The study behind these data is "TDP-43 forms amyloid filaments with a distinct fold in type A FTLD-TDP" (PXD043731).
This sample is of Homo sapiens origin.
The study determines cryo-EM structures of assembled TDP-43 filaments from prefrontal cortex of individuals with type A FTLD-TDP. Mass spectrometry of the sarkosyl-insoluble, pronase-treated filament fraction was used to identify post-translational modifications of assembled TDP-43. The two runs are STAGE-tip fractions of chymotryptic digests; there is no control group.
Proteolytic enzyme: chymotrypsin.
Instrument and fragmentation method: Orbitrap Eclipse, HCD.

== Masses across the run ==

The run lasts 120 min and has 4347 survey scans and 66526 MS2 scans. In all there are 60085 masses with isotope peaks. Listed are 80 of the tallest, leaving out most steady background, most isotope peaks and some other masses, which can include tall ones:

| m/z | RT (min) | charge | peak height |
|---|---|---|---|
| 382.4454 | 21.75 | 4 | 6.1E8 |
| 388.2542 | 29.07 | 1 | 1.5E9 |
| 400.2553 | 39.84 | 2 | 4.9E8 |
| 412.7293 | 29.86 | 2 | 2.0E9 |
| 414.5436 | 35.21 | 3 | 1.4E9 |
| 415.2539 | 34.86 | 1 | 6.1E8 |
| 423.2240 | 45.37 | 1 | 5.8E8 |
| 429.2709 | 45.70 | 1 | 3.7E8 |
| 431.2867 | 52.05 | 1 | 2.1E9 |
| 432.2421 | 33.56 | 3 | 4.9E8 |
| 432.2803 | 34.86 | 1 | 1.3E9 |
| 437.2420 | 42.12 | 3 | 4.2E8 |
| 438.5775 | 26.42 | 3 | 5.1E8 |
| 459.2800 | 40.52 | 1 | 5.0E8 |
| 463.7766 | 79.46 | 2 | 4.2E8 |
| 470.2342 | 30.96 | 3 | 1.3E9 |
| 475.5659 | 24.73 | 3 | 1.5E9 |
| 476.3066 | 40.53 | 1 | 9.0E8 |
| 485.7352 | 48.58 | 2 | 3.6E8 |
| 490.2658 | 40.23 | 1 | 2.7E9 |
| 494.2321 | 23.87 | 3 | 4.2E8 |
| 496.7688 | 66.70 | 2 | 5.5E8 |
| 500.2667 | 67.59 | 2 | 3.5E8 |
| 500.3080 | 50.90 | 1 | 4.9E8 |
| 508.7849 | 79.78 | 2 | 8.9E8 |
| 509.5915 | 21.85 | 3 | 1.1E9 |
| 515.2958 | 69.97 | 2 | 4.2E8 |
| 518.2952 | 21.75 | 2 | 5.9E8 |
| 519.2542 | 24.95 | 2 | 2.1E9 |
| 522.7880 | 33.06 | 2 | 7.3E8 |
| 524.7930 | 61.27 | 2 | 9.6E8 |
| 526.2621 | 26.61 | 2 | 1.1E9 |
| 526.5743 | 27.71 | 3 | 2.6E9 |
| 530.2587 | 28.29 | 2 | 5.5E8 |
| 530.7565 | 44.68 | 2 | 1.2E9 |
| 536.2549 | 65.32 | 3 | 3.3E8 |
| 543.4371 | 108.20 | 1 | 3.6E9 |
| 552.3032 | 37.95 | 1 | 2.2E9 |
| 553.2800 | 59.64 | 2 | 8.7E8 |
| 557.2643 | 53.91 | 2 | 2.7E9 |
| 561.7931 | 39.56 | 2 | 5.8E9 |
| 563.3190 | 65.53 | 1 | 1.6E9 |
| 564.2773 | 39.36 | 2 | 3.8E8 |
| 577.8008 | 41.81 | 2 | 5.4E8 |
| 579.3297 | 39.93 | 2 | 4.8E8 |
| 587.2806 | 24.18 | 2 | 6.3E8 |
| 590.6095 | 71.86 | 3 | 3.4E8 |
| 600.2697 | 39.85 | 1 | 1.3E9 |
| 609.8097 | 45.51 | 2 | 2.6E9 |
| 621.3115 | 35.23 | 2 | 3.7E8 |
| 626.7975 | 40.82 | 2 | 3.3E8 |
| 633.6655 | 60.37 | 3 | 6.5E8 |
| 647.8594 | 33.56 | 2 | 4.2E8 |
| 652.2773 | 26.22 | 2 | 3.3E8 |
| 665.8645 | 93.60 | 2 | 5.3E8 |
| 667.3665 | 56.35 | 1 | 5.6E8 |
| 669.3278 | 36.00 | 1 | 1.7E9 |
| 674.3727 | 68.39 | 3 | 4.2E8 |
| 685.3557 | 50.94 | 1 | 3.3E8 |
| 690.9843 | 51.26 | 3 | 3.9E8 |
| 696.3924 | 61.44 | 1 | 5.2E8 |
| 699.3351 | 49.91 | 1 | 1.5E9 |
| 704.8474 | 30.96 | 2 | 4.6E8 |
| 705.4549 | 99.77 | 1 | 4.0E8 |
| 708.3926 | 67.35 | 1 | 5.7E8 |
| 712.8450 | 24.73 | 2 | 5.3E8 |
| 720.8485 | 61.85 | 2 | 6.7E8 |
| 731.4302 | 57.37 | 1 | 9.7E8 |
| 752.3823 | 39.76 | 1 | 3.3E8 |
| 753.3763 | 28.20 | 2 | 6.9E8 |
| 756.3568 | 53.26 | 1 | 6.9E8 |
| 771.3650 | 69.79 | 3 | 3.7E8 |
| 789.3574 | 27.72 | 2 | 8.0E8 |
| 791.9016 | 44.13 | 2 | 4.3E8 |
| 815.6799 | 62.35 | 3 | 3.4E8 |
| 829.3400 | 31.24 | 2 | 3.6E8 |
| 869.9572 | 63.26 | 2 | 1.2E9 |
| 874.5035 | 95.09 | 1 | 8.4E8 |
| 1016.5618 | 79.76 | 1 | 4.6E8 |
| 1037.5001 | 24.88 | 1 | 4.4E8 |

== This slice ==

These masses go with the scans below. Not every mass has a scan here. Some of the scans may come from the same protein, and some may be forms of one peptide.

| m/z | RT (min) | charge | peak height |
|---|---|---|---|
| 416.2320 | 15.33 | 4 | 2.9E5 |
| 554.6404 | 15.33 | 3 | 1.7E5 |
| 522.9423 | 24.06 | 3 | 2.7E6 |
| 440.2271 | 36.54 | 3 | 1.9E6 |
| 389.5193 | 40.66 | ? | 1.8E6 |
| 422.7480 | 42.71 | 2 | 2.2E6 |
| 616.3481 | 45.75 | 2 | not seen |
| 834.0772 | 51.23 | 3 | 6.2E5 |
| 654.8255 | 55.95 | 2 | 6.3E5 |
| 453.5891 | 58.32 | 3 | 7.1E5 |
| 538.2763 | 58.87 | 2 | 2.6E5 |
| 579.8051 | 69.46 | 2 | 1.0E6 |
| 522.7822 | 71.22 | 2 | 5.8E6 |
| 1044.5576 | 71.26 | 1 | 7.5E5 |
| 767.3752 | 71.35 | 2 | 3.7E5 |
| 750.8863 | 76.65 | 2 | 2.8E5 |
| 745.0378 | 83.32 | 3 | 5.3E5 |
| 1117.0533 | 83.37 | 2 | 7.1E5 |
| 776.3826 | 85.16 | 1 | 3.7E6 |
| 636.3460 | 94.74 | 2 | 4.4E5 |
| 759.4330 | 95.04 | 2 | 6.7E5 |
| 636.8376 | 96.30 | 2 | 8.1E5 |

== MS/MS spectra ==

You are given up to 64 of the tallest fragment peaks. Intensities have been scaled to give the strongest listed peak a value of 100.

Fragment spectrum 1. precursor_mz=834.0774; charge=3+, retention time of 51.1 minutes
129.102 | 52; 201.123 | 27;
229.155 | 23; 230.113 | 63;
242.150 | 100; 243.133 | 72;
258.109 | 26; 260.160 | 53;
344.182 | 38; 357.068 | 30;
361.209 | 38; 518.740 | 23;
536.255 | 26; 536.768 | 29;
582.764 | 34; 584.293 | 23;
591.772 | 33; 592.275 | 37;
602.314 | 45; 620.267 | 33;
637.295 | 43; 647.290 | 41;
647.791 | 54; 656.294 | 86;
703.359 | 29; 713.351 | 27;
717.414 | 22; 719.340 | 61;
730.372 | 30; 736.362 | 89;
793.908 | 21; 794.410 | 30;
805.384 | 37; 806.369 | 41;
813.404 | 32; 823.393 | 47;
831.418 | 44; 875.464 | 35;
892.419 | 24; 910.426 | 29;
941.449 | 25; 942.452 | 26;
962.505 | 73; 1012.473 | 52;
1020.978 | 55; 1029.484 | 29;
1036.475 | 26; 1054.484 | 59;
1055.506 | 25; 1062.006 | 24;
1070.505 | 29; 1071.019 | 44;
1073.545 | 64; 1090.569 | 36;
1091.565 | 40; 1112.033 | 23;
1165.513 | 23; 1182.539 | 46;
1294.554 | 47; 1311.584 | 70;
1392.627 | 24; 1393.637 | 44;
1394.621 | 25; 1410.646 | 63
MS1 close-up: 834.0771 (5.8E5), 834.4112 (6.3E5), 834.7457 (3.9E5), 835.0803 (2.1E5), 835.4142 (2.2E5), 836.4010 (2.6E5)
Peak assignments: {"260.160": "y2 +QL", "361.209": "y3 +T", "717.414": "y6 +KEV", "962.505": "y9 +SSA", "1090.569": "y10 +Q", "242.150": "b2 +QI", "637.295": "b5 +EHE", "736.362": "b6 +V", "823.393": "b7 +S", "910.426": "b8 +S", "1054.484": "b10 +SG", "1182.539": "b11 +Q", "591.772": "b11 2+", "1311.584": "b12 +E", "656.294": "b12 2+", "1410.646": "b13 +V", "1020.978": "b19 2+", "1070.505": "b20 2+ +V", "243.133": "y2-NH3", "344.182": "y3-NH3", "1073.545": "y10-NH3", "620.267": "b5-NH3", "719.340": "b6-NH3", "805.384": "b7-H2O", "806.369": "b7-NH3", "1036.475": "b10-H2O", "518.740": "b10-H2O 2+", "1165.513": "b11-NH3", "582.764": "b11-H2O 2+", "1294.554": "b12-NH3", "647.290": "b12-H2O 2+", "1392.627": "b13-H2O", "1012.473": "b19-NH3 2+", "1062.006": "b20-NH3 2+", "1112.033": "b21-H2O 2+", "201.123": "VT internal", "230.113": "TQ internal", "258.109": "QE internal", "592.275": "b11 2+ iso1", "647.791": "b12-H2O 2+ iso1", "1091.565": "y10 iso1"}
Leading candidate: QIEHEVSSSGQEVQSSAKEVTQL, secure
Source protein: Keratin, type I cytoskeletal 9 (KRT9, P35527) (or a close relative)

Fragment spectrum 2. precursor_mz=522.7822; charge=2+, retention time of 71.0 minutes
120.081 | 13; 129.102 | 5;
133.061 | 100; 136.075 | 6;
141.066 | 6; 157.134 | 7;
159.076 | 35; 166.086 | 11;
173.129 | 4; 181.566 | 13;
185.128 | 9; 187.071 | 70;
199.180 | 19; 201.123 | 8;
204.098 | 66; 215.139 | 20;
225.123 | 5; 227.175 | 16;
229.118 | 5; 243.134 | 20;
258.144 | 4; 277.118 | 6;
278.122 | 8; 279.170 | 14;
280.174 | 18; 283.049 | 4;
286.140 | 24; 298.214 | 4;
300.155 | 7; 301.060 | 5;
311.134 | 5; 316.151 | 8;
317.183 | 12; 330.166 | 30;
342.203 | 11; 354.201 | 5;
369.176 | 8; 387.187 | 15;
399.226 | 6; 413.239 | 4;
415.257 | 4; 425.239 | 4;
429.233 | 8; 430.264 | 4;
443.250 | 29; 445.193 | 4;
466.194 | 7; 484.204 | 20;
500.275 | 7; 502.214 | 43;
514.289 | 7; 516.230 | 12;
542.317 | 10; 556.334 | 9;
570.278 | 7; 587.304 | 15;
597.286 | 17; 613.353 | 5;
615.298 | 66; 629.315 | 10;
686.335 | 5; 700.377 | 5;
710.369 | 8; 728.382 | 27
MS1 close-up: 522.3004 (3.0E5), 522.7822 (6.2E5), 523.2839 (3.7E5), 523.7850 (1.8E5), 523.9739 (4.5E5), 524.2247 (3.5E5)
Peak assignments: {"133.061": "y1 +N", "204.098": "y2 +A", "317.183": "y3 +I", "430.264": "y4 +I", "187.071": "b2 +DA", "286.140": "b3 +V", "387.187": "b4 +T", "502.214": "b5 +D", "615.298": "b6 +I", "728.382": "b7 +I", "300.155": "y3-NH3", "413.239": "y4-NH3", "369.176": "b4-H2O", "484.204": "b5-H2O", "597.286": "b6-H2O", "710.369": "b7-H2O", "159.076": "a2", "258.144": "a3", "587.304": "a6", "157.134": "IA-CO internal", "173.129": "VT-CO internal", "185.128": "IA internal", "199.180": "II-CO internal", "201.123": "VT internal", "227.175": "II internal", "229.118": "DI internal", "298.214": "IIA internal", "316.151": "VTD internal", "330.166": "TDI internal", "342.203": "DII internal", "429.233": "VTDI internal", "443.250": "TDII internal"}
Leading candidate: DAVTDIIIAN, secure
Source protein: Guanine nucleotide-binding protein G(o) subunit alpha (GNAO1, P09471)

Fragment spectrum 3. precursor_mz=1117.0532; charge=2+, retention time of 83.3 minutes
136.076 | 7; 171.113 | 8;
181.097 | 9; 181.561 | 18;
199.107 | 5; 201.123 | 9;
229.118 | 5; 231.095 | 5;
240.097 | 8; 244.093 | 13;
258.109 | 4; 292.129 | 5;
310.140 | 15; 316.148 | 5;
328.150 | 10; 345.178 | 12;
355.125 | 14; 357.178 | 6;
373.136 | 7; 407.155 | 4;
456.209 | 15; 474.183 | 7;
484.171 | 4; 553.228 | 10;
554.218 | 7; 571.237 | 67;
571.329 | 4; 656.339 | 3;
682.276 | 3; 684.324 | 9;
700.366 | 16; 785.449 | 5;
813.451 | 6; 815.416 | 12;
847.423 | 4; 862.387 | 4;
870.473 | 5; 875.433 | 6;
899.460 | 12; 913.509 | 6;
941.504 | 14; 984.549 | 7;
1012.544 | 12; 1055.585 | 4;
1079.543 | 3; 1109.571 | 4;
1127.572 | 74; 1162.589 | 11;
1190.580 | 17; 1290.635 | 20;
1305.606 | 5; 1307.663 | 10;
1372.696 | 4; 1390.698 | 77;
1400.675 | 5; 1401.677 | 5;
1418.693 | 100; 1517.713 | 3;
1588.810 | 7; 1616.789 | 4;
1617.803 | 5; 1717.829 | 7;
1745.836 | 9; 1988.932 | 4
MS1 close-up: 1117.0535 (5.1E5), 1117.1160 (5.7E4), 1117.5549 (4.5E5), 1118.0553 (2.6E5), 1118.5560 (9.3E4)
Peak assignments: {"815.416": "y7", "229.118": "b2 +LD", "316.148": "b3 +S", "700.366": "b6 +LDR", "813.451": "b7 +I", "870.473": "b8 +G", "941.504": "b9 +A", "1012.544": "b10 +A", "1127.572": "b11 +D", "1290.635": "b12 +Y", "1418.693": "b13 +Q", "1616.789": "b15 +PT", "1745.836": "b16 +E", "1988.932": "b18 +QD", "1109.571": "b11-H2O", "1400.675": "b13-H2O", "1401.677": "b13-NH3", "201.123": "a2", "785.449": "a7", "913.509": "a9", "984.549": "a10", "1390.698": "a13", "171.113": "IG internal", "181.097": "PT-H2O internal", "199.107": "PT internal", "240.097": "EQ-H2O internal", "244.093": "QD internal", "258.109": "EQ internal", "292.129": "YQ internal", "310.140": "PTE-H2O internal", "328.150": "PTE internal", "355.125": "EQD-H2O internal", "357.178": "QDI internal", "373.136": "EQD internal", "407.155": "DYQ internal", "456.209": "QPTE internal", "474.183": "TEQD internal", "571.237": "PTEQD internal", "684.324": "PTEQDI internal", "136.076": "imm. Y", "1617.803": "b15 iso1"}
Leading candidate: LDSLDRIGAADYQPTEQDIL, secure
Source protein: Guanine nucleotide-binding protein G(o) subunit alpha (GNAO1, P09471)

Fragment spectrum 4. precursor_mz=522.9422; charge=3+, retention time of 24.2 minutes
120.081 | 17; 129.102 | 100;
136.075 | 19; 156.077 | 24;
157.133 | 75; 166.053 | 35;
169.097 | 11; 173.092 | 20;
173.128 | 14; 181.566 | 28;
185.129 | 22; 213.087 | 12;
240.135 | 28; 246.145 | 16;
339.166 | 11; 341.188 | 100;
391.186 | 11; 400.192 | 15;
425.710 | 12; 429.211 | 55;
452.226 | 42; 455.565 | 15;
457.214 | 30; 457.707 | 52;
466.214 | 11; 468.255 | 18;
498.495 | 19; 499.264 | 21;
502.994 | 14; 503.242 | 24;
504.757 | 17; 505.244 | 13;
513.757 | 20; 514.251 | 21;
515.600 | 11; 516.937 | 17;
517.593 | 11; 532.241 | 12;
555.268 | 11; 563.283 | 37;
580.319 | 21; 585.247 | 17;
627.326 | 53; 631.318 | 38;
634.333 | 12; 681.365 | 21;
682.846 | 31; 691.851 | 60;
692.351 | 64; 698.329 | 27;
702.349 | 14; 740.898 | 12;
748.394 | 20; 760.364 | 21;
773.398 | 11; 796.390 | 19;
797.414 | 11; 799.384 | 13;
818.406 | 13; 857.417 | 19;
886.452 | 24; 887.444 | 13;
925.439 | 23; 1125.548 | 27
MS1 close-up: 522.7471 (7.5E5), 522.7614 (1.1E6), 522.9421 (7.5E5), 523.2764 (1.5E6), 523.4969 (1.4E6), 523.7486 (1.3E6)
Peak assignments: {"452.226": "y3 +NRY", "580.319": "y4 +K", "681.365": "y5 +T", "341.188": "y5 2+", "796.390": "y6 +D", "925.439": "y7 +E", "1125.548": "y9 +SL", "563.283": "y9 2+", "627.326": "y10 2+ +K", "691.851": "y11 2+ +E", "748.394": "y12 2+ +L", "499.264": "y12 3+", "185.129": "b2 +AL", "886.452": "b8", "682.846": "y11-H2O 2+", "157.133": "a2", "516.937": "precursor-H2O 3+", "136.075": "imm. Y", "692.351": "y11 2+ iso1"}
Leading candidate: ALEKSLEDTKNRY, secure
Source protein: Keratin, type I cytoskeletal 9 (KRT9, P35527) (or a close relative)

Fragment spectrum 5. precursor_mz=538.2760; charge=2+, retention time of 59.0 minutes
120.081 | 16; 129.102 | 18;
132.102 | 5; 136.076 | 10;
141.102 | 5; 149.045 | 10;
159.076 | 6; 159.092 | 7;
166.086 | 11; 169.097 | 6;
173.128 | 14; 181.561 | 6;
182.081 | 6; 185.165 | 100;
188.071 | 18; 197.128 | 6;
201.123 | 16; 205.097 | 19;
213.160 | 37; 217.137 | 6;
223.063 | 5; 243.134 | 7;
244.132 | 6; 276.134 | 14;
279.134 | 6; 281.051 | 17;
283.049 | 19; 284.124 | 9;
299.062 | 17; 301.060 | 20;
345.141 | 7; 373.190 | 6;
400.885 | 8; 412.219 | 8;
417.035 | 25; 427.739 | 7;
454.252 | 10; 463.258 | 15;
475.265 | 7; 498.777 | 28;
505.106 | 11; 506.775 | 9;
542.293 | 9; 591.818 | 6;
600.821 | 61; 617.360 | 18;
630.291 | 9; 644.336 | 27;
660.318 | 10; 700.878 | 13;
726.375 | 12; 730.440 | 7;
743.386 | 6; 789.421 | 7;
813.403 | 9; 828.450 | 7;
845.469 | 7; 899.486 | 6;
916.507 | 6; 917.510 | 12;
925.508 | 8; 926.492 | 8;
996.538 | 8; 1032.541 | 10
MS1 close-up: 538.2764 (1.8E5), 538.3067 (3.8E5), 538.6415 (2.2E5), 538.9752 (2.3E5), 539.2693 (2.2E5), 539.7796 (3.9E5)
Peak assignments: {"132.102": "y1 +L", "373.190": "b3 +MIQ", "630.291": "b5 +EQ", "743.386": "b6 +I", "813.403": "y7-H2O", "926.492": "y8-H2O", "217.137": "a2"}
Leading candidate: MIQEQISNL, uncertain
Source protein: Keratin, type I cytoskeletal 9 (KRT9, P35527) (or a close relative), if the peptide is right

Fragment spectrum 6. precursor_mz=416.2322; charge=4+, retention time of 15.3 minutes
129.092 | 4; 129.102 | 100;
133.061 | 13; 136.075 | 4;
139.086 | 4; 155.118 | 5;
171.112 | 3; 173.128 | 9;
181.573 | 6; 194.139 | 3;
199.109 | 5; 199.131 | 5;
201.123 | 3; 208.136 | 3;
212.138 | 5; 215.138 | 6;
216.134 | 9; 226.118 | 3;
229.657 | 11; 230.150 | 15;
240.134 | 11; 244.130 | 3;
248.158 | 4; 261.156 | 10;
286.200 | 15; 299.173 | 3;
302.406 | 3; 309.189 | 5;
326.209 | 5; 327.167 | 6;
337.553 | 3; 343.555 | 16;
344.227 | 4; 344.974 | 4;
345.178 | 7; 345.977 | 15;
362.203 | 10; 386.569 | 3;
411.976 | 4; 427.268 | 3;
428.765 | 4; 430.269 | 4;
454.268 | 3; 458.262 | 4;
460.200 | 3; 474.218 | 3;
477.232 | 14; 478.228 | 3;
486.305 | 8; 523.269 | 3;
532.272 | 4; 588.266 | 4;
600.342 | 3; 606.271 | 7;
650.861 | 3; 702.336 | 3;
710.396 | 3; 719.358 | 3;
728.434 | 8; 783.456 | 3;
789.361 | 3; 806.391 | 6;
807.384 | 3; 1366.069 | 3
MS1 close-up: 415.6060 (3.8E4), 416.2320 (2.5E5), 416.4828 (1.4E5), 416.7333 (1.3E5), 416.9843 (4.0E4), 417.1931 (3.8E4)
Peak assignments: {"133.061": "y1 +N", "261.156": "y2 +K", "362.203": "y3 +T", "477.232": "y4 +D", "606.271": "y5 +E", "719.358": "y6 +L", "806.391": "y7 +S", "532.272": "y9 2+ +EK", "216.134": "b2 +SK", "344.227": "b3 +K", "208.136": "b4 2+ +A", "486.305": "b5 +A", "728.434": "b7 +LE", "428.765": "b8 2+ +K", "650.861": "b12 2+", "244.130": "y2-NH3", "345.178": "y3-NH3", "460.200": "y4-NH3", "588.266": "y5-H2O", "702.336": "y6-NH3", "789.361": "y7-NH3", "523.269": "y9-H2O 2+", "199.109": "b2-NH3", "199.131": "b4-H2O 2+", "411.976": "precursor-NH3 4+", "458.262": "LEKS internal", "474.218": "EDTK internal"}
Leading candidate: SKKAALEKSLEDTKN, secure
Source protein: Keratin, type I cytoskeletal 9 (KRT9, P35527) (or a close relative)

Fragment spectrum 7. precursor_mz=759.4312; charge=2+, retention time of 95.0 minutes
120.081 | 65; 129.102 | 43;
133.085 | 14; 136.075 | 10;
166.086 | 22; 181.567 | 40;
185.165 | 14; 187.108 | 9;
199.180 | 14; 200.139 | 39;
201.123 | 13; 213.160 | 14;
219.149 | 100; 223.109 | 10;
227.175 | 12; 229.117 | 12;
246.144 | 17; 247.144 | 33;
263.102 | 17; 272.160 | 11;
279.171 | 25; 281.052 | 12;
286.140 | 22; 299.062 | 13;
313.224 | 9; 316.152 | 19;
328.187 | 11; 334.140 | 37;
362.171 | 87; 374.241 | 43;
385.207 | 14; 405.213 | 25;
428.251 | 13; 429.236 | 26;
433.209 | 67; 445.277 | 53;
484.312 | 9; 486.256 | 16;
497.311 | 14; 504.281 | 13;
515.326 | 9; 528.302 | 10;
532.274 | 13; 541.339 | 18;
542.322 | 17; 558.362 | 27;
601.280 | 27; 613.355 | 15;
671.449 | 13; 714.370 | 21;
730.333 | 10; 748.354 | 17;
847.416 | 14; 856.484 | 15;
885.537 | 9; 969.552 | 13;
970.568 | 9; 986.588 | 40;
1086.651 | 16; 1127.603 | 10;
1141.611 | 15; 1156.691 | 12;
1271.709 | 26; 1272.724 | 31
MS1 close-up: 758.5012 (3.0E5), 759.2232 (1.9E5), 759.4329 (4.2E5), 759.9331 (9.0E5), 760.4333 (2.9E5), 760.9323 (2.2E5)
Peak assignments: {"246.144": "y2 +NL", "374.241": "y3 +K", "445.277": "y4 +A", "558.362": "y5 +I", "671.449": "y6 +I", "885.537": "y8 +DV", "986.588": "y9 +T", "1156.691": "y11 +AV", "1271.709": "y12 +D", "247.144": "b2 +VF", "362.171": "b3 +D", "433.209": "b4 +A", "532.274": "b5 +V", "748.354": "b7 +TD", "847.416": "b8 +V", "1272.724": "b12", "229.117": "y2-NH3", "428.251": "y4-NH3", "541.339": "y5-NH3", "969.552": "y9-NH3", "730.333": "b7-H2O", "219.149": "a2", "405.213": "a4", "504.281": "a5", "185.165": "VI-CO internal", "199.180": "II-CO internal", "200.139": "AK internal", "201.123": "VT internal", "213.160": "VI internal", "227.175": "II internal", "263.102": "FD internal", "272.160": "AVT internal", "286.140": "DAV internal", "313.224": "IAK internal", "316.152": "VTD internal", "328.187": "DVI internal", "334.140": "FDA internal", "429.236": "TDVI internal", "120.081": "imm. F"}
Leading candidate: VFDAVTDVIIAKNL, secure
Source protein: a variant or close relative of Guanine nucleotide-binding protein G(o) subunit alpha (GNAO1, P09471)

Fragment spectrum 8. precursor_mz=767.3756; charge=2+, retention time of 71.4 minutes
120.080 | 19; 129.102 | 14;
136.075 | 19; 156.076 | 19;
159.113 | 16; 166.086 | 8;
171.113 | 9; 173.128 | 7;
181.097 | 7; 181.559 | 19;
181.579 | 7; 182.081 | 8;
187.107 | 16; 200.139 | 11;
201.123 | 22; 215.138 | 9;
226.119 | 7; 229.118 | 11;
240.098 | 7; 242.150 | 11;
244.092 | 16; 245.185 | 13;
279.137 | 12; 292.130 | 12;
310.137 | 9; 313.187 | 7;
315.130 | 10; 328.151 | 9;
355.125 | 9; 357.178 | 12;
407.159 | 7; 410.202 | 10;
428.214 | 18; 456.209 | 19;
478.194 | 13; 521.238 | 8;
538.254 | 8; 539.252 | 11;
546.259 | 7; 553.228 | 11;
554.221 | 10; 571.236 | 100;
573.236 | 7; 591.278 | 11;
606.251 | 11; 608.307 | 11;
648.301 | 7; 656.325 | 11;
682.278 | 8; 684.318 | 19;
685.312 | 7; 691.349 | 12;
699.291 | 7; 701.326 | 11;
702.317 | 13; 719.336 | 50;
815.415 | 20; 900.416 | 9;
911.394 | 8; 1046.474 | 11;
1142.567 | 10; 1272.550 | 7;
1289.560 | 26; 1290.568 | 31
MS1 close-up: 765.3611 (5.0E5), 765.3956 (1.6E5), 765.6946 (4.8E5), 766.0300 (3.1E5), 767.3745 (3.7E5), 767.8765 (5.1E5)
Against scan 3, this peptide measures about 699.36 Da lighter. Recurring here: scan 3's y7. Moved by the same mass: that scan's b8 to 171.113 (b2 here), b9 to 242.150 (b3 here), b10 to 313.187 (b4 here), b11 to 428.214 (b5 here), b12 to 591.278 (b6 here).
Peak assignments: {"245.185": "y2 +IL", "815.415": "y7", "171.113": "b2 +IG", "242.150": "b3 +A", "313.187": "b4 +A", "428.214": "b5 +D", "591.278": "b6 +Y", "719.336": "b7 +Q", "1046.474": "b10 +PTE", "1289.560": "b12 +QD", "410.202": "b5-H2O", "701.326": "b7-H2O", "702.317": "b7-NH3", "900.416": "b9-NH3", "1272.550": "b12-NH3", "310.137": "PTE-H2O internal", "315.130": "GAAD internal", "328.151": "PTE internal", "357.178": "QDI internal", "407.159": "DYQ internal", "456.209": "QPTE internal", "478.194": "ADYQ internal", "571.236": "PTEQD internal", "684.318": "PTEQDI internal", "136.075": "imm. Y", "1290.568": "b12 iso1"}
Leading candidate: IGAADYQPTEQDIL, secure
Source protein: Guanine nucleotide-binding protein G(o) subunit alpha (GNAO1, P09471)

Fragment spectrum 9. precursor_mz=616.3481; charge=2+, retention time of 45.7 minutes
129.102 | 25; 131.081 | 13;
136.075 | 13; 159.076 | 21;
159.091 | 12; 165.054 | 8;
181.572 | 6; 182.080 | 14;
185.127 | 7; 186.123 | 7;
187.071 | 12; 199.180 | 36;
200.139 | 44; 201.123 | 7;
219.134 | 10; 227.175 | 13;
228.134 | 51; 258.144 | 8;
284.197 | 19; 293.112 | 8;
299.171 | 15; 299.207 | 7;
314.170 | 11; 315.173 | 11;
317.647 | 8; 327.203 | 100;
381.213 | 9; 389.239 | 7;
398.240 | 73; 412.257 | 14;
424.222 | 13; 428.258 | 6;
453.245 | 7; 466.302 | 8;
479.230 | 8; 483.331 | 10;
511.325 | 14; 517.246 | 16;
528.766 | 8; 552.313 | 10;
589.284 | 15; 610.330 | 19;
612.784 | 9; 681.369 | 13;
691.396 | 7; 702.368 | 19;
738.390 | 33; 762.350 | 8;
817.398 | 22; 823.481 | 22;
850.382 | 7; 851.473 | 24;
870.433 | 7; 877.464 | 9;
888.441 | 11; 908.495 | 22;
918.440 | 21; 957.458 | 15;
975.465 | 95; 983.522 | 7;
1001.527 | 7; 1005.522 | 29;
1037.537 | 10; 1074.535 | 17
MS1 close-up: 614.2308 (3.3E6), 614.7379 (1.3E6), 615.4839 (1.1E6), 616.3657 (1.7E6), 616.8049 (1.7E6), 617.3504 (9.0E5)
Peak assignments: {"691.396": "y7", "877.464": "y9 +GE", "1005.522": "y11 +GA", "227.175": "b2 +LL", "284.197": "b3 +G", "412.257": "b5 +AG", "1001.527": "b11", "983.522": "b11-H2O", "199.180": "a2"}
Leading candidate: LLGAGESGKSTIV, probable
Source protein: Guanine nucleotide-binding protein G(o) subunit alpha (GNAO1, P09471) (or a close relative)

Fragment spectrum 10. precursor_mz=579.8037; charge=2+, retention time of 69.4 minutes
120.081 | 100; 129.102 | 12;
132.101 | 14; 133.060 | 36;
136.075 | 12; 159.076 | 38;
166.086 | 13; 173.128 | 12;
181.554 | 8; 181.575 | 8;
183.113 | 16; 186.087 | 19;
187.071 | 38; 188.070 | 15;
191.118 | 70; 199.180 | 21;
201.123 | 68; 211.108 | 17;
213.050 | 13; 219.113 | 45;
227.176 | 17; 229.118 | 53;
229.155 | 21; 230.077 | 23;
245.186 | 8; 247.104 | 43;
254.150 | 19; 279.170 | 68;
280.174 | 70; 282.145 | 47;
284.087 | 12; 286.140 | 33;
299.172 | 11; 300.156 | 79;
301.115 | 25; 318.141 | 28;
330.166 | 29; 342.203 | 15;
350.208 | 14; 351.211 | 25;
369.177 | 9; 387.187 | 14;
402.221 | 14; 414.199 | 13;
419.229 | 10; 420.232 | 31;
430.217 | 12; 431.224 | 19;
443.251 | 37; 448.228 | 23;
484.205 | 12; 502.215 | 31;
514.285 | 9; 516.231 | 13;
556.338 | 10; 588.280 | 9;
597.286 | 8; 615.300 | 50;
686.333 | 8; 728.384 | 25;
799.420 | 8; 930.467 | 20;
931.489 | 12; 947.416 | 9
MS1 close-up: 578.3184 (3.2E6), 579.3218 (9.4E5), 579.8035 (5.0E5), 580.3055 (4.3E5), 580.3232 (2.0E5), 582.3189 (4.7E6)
Relative to scan 2, this peptide measures about 114.04 Da heavier. Recurring here: that scan's b2, b3, b4, b5, b6, b7 and y1. Moved by the same mass: scan 2's y2 to 318.141 (y3 here), y3 to 431.224 (y4 here).
Peak assignments: {"133.060": "y1 +N", "247.104": "y2 +N", "318.141": "y3 +A", "431.224": "y4 +I", "187.071": "b2 +DA", "286.140": "b3 +V", "387.187": "b4 +T", "502.215": "b5 +D", "615.300": "b6 +I", "728.384": "b7 +I", "230.077": "y2-NH3", "301.115": "y3-NH3", "414.199": "y4-NH3", "369.177": "b4-H2O", "484.205": "b5-H2O", "597.286": "b6-H2O", "159.076": "a2", "299.172": "IAN internal", "330.166": "TDI internal", "342.203": "DII internal", "443.251": "TDII internal"}
Leading candidate: DAVTDIIIANN, secure
Source protein: Guanine nucleotide-binding protein G(o) subunit alpha (GNAO1, P09471)

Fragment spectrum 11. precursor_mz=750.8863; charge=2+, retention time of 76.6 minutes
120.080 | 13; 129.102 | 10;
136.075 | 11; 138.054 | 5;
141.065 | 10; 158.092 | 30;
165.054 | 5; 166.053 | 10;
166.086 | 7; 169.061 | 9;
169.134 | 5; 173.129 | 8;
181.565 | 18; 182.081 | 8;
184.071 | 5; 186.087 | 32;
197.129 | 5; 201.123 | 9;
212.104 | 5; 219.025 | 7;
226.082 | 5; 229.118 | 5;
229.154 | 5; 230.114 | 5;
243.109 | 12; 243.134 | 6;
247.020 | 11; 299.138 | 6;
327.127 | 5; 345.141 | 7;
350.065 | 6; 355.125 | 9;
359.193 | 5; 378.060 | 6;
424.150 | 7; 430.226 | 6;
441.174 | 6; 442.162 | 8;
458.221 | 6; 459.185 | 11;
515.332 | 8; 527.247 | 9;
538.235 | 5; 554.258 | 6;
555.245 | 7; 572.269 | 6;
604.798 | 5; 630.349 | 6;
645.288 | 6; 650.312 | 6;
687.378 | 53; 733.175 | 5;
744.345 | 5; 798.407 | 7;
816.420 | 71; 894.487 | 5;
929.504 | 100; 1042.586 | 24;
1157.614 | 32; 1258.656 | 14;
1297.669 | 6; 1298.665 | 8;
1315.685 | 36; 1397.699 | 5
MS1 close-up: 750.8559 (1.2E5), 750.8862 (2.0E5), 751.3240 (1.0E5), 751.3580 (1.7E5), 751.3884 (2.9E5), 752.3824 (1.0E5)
Peak assignments: {"515.332": "y5", "630.349": "y6 +D", "687.378": "y7 +G", "816.420": "y8 +E", "929.504": "y9 +L", "1042.586": "y10 +I", "1157.614": "y11 +D", "1258.656": "y12 +T", "1315.685": "y13 +G", "186.087": "b2 +NA", "243.109": "b3 +G", "459.185": "b5 +TD", "572.269": "b6 +I", "798.407": "y8-H2O", "1297.669": "y13-H2O", "1298.665": "y13-NH3", "169.061": "b2-NH3", "226.082": "b3-NH3", "327.127": "b4-NH3", "441.174": "b5-H2O", "442.162": "b5-NH3", "554.258": "b6-H2O", "555.245": "b6-NH3", "158.092": "a2", "201.123": "DI-CO internal", "212.104": "AGT-H2O internal", "229.118": "DI internal", "230.114": "AGT internal", "243.134": "LE internal", "345.141": "AGTD internal"}
Leading candidate: NAGTDILEGDRLGGL, secure
Source protein: Histone deacetylase 11 (HDAC11, Q96DB2)

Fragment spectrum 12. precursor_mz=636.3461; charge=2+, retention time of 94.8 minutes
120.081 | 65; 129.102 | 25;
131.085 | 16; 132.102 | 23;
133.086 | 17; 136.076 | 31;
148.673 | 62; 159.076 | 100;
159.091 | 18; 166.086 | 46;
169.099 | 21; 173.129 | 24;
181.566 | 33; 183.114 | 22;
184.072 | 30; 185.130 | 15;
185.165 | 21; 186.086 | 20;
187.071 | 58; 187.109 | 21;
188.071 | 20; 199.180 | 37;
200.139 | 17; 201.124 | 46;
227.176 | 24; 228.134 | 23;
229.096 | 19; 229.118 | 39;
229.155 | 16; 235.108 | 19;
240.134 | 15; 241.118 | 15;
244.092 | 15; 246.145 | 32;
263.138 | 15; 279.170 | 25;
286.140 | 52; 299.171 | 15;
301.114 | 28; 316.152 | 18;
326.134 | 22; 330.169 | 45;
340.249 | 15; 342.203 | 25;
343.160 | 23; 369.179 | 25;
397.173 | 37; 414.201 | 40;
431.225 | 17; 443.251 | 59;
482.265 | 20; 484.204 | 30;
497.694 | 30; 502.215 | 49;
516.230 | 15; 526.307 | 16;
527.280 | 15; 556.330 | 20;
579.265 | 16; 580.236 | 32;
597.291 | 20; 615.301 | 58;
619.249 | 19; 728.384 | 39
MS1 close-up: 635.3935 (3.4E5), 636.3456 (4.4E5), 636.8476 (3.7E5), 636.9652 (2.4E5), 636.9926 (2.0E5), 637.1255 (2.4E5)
Against scan 10, the neutral mass is about 113.08 Da heavier. Shared peaks include scan 10's b2, b3, b5, b6 and b7. Moved by the same mass: scan 10's y1 to 246.145 (y2 here), y3 to 431.225 (y4 here).
Peak assignments: {"132.102": "y1 +L", "246.145": "y2 +N", "431.225": "y4 +AN", "187.071": "b2 +DA", "286.140": "b3 +V", "502.215": "b5 +TD", "615.301": "b6 +I", "728.384": "b7 +I", "228.134": "y2-H2O", "229.118": "y2-NH3", "343.160": "y3-NH3", "414.201": "y4-NH3", "527.280": "y5-NH3", "369.179": "b4-H2O", "484.204": "b5-H2O", "597.291": "b6-H2O", "159.076": "a2", "299.171": "IAN internal", "316.152": "VTD internal", "330.169": "TDI internal", "342.203": "DII internal", "443.251": "TDII internal"}
Leading candidate: DAVTDIIIANNL, secure
Source protein: Guanine nucleotide-binding protein G(o) subunit alpha (GNAO1, P09471)

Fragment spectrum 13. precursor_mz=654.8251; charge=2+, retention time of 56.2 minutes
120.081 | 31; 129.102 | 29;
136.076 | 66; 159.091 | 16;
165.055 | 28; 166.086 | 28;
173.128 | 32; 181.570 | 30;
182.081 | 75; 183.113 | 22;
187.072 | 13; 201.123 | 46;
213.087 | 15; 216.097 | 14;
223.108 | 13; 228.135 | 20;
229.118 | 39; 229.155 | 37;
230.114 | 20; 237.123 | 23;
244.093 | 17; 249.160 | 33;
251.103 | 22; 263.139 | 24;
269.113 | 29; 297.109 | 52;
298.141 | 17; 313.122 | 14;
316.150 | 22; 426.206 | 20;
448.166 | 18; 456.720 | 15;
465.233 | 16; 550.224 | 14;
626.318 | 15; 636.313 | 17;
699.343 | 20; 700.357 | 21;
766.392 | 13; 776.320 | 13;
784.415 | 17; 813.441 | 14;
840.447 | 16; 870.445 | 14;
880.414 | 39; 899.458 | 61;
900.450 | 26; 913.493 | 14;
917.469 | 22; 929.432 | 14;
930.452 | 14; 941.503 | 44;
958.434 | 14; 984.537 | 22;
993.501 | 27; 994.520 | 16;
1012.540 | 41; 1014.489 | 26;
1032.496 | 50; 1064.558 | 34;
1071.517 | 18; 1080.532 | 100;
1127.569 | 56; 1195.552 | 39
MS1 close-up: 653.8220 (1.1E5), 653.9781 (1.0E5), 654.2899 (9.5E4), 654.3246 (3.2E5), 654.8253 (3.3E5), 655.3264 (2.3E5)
Relative to scan 3, the neutral mass is about 924.46 Da lighter. The peaks in common include scan 3's b2, b3, b6, b7, b9, b10 and b11.
Peak assignments: {"182.081": "y1 +Y", "297.109": "y2 +D", "880.414": "y8", "993.501": "y9 +L", "1080.532": "y10 +S", "1195.552": "y11 +D", "229.118": "b2 +LD", "316.150": "b3 +S", "700.357": "b6 +LDR", "813.441": "b7 +I", "941.503": "b9 +GA", "1012.540": "b10 +A", "1127.569": "b11 +D", "298.141": "b3-H2O", "994.520": "b10-H2O", "201.123": "a2", "187.072": "AD internal", "136.076": "imm. Y"}
Leading candidate: LDSLDRIGAADY, secure
Source protein: Guanine nucleotide-binding protein G(o) subunit alpha (GNAO1, P09471)

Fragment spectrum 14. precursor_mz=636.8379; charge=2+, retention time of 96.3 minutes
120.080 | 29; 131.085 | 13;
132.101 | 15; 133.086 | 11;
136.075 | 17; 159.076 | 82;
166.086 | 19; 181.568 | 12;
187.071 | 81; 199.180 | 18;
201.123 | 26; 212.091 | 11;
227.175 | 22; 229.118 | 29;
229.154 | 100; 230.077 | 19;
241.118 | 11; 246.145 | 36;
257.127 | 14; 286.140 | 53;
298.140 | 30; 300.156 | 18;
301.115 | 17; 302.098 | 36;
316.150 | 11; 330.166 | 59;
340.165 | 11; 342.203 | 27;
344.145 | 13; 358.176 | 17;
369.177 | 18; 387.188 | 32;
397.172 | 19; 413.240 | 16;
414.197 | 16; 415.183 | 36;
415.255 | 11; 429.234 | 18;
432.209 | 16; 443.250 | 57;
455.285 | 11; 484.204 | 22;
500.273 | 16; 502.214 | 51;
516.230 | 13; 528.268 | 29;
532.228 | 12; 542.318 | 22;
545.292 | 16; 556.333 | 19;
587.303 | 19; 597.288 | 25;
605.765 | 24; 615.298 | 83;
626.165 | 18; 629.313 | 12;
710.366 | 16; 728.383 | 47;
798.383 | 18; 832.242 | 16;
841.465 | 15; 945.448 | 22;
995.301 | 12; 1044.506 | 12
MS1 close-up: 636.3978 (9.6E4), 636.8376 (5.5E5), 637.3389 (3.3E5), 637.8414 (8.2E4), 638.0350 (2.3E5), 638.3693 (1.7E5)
Against scan 12, this peptide measures about 0.98 Da heavier. The peaks in common include scan 12's b2, b3, b5, b6, b7, y1 and y2. Moved by the same mass: scan 12's y4 to 432.209.
Peak assignments: {"132.101": "y1 +L", "246.145": "y2 +N", "432.209": "y4 +AN[Deamidated]", "545.292": "y5 +I", "187.071": "b2 +DA", "286.140": "b3 +V", "387.188": "b4 +T", "502.214": "b5 +D", "615.298": "b6 +I", "728.383": "b7 +I", "841.465": "b8 +I", "229.118": "y2-NH3", "344.145": "y3-NH3", "414.197": "y4-H2O", "415.183": "y4-NH3", "528.268": "y5-NH3", "369.177": "b4-H2O", "484.204": "b5-H2O", "597.288": "b6-H2O", "710.366": "b7-H2O", "159.076": "a2", "587.303": "a6", "199.180": "II-CO internal", "201.123": "VT internal", "227.175": "II internal", "230.077": "N[Deamidated]N internal", "298.140": "VTD-H2O internal", "300.156": "IAN[Deamidated] internal", "301.115": "AN[Deamidated]N internal", "316.150": "VTD internal", "330.166": "TDI internal", "342.203": "DII internal", "413.240": "IIAN[Deamidated] internal", "429.234": "VTDI internal", "443.250": "TDII internal", "455.285": "DIII internal"}
Leading candidate: DAVTDIIIAN[Deamidated]NL, probable
Source protein: Guanine nucleotide-binding protein G(o) subunit alpha (GNAO1, P09471)

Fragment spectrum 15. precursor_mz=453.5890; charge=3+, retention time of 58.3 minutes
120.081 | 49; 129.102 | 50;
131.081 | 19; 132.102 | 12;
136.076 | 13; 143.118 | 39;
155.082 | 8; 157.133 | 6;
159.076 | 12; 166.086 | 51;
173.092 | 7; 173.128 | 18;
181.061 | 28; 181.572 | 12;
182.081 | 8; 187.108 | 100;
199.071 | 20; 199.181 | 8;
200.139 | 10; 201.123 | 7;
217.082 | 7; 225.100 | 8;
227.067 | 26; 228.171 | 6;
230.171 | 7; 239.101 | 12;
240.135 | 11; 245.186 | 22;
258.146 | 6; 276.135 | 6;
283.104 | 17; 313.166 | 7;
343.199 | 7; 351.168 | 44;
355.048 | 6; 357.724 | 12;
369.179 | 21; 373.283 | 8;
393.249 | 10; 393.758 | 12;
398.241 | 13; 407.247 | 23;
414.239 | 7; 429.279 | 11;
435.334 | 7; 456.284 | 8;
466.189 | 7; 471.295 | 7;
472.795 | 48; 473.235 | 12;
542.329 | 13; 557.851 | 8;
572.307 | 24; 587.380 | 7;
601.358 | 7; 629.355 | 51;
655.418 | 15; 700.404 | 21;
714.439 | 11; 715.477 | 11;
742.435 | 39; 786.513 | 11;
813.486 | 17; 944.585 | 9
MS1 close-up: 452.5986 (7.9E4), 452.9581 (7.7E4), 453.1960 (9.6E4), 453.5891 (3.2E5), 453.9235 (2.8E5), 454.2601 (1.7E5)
Peak assignments: {"132.102": "y1 +L", "245.186": "y2 +L", "373.283": "y3 +K", "587.380": "y5 +DV", "715.477": "y6 +K", "786.513": "y7 +A", "393.758": "y7 2+", "429.279": "y8 2+ +A", "944.585": "y9 +S", "472.795": "y9 2+", "557.851": "y11 2+ +GI", "227.067": "b2-H2O", "217.082": "a2"}
Leading candidate: EDGISAAKDVKLL, secure
Source protein: Guanine nucleotide-binding protein G(o) subunit alpha (GNAO1, P09471)

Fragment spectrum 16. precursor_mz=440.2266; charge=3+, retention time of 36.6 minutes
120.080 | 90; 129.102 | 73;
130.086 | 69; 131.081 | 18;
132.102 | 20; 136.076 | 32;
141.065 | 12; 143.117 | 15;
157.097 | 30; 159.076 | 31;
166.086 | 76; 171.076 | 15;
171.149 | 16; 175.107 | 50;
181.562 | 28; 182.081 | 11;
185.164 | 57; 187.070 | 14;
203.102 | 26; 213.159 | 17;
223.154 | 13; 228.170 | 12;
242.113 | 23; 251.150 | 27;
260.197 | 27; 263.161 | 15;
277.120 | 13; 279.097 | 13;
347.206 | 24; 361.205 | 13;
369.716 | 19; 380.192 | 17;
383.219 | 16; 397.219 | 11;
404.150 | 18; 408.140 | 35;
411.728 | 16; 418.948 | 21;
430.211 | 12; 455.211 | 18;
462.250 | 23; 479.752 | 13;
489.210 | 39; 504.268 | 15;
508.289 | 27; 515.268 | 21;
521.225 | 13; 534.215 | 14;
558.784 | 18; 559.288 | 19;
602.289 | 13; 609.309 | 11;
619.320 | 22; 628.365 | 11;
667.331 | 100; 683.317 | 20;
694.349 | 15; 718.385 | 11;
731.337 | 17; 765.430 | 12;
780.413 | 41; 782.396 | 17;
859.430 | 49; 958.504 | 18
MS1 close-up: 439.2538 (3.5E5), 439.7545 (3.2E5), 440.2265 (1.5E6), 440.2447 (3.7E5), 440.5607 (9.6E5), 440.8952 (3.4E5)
Peak assignments: {"166.086": "y1 +F", "489.210": "y4 +HGE", "602.289": "y5 +L", "731.337": "y6 +E", "859.430": "y7 +K", "430.211": "y7 2+", "958.504": "y8 +V", "479.752": "y8 2+", "515.268": "y9 2+ +A", "558.784": "y10 2+ +S", "609.309": "y11 2+ +T", "203.102": "b2 +TT", "277.120": "y2-H2O", "504.268": "b10-NH3 2+", "175.107": "a2", "380.192": "ELH internal", "508.289": "KELH internal", "120.080": "imm. F", "559.288": "y10 2+ iso1"}
Leading candidate: TTSAVKELHGEF, secure
Source protein: Neuronal membrane glycoprotein M6-b (GPM6B, Q13491)

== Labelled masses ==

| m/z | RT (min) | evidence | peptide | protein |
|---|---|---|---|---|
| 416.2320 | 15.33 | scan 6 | SKKAALEKSLEDTKN | KRT9 (or a close relative) |
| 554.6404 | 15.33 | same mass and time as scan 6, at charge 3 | SKKAALEKSLEDTKN | KRT9 (or a close relative) |
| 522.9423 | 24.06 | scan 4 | ALEKSLEDTKNRY | KRT9 (or a close relative) |
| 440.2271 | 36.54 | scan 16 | TTSAVKELHGEF | GPM6B |
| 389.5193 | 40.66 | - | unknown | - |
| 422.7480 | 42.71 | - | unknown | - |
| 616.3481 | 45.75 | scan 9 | LLGAGESGKSTIV | GNAO1 (or a close relative) |
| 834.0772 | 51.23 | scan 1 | QIEHEVSSSGQEVQSSAKEVTQL | KRT9 (or a close relative) |
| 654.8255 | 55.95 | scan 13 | LDSLDRIGAADY | GNAO1 |
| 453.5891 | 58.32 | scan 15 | EDGISAAKDVKLL | GNAO1 |
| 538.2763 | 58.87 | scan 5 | MIQEQISNL (uncertain) | KRT9 (or a close relative), if the peptide is right |
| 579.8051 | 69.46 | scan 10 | DAVTDIIIANN | GNAO1 |
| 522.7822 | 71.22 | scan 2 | DAVTDIIIAN | GNAO1 |
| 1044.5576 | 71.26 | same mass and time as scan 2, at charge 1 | DAVTDIIIAN | GNAO1 |
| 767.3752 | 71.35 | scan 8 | IGAADYQPTEQDIL | GNAO1 |
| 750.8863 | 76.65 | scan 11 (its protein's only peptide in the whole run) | NAGTDILEGDRLGGL | HDAC11 (rests on one peptide) |
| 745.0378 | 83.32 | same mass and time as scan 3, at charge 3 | LDSLDRIGAADYQPTEQDIL | GNAO1 |
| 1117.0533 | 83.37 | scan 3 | LDSLDRIGAADYQPTEQDIL | GNAO1 |
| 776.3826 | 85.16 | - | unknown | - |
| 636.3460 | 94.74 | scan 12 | DAVTDIIIANNL | GNAO1 |
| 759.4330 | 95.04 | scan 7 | VFDAVTDVIIAKNL | a variant or close relative of GNAO1 |
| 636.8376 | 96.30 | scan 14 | DAVTDIIIAN[Deamidated]NL | GNAO1 |

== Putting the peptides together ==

- Scans 1, 4 and 6: 3 peptides of Keratin, type I cytoskeletal 9 (KRT9, P35527). These scans cover residues 351-373 and 389-405 of its 623 residues. Scan 5 may belong here too.
- Scans 2, 3, 7, 8, 9, 10, 12, 13, 14 and 15: 9 peptides of Guanine nucleotide-binding protein G(o) subunit alpha (GNAO1, P09471) or of its close relatives.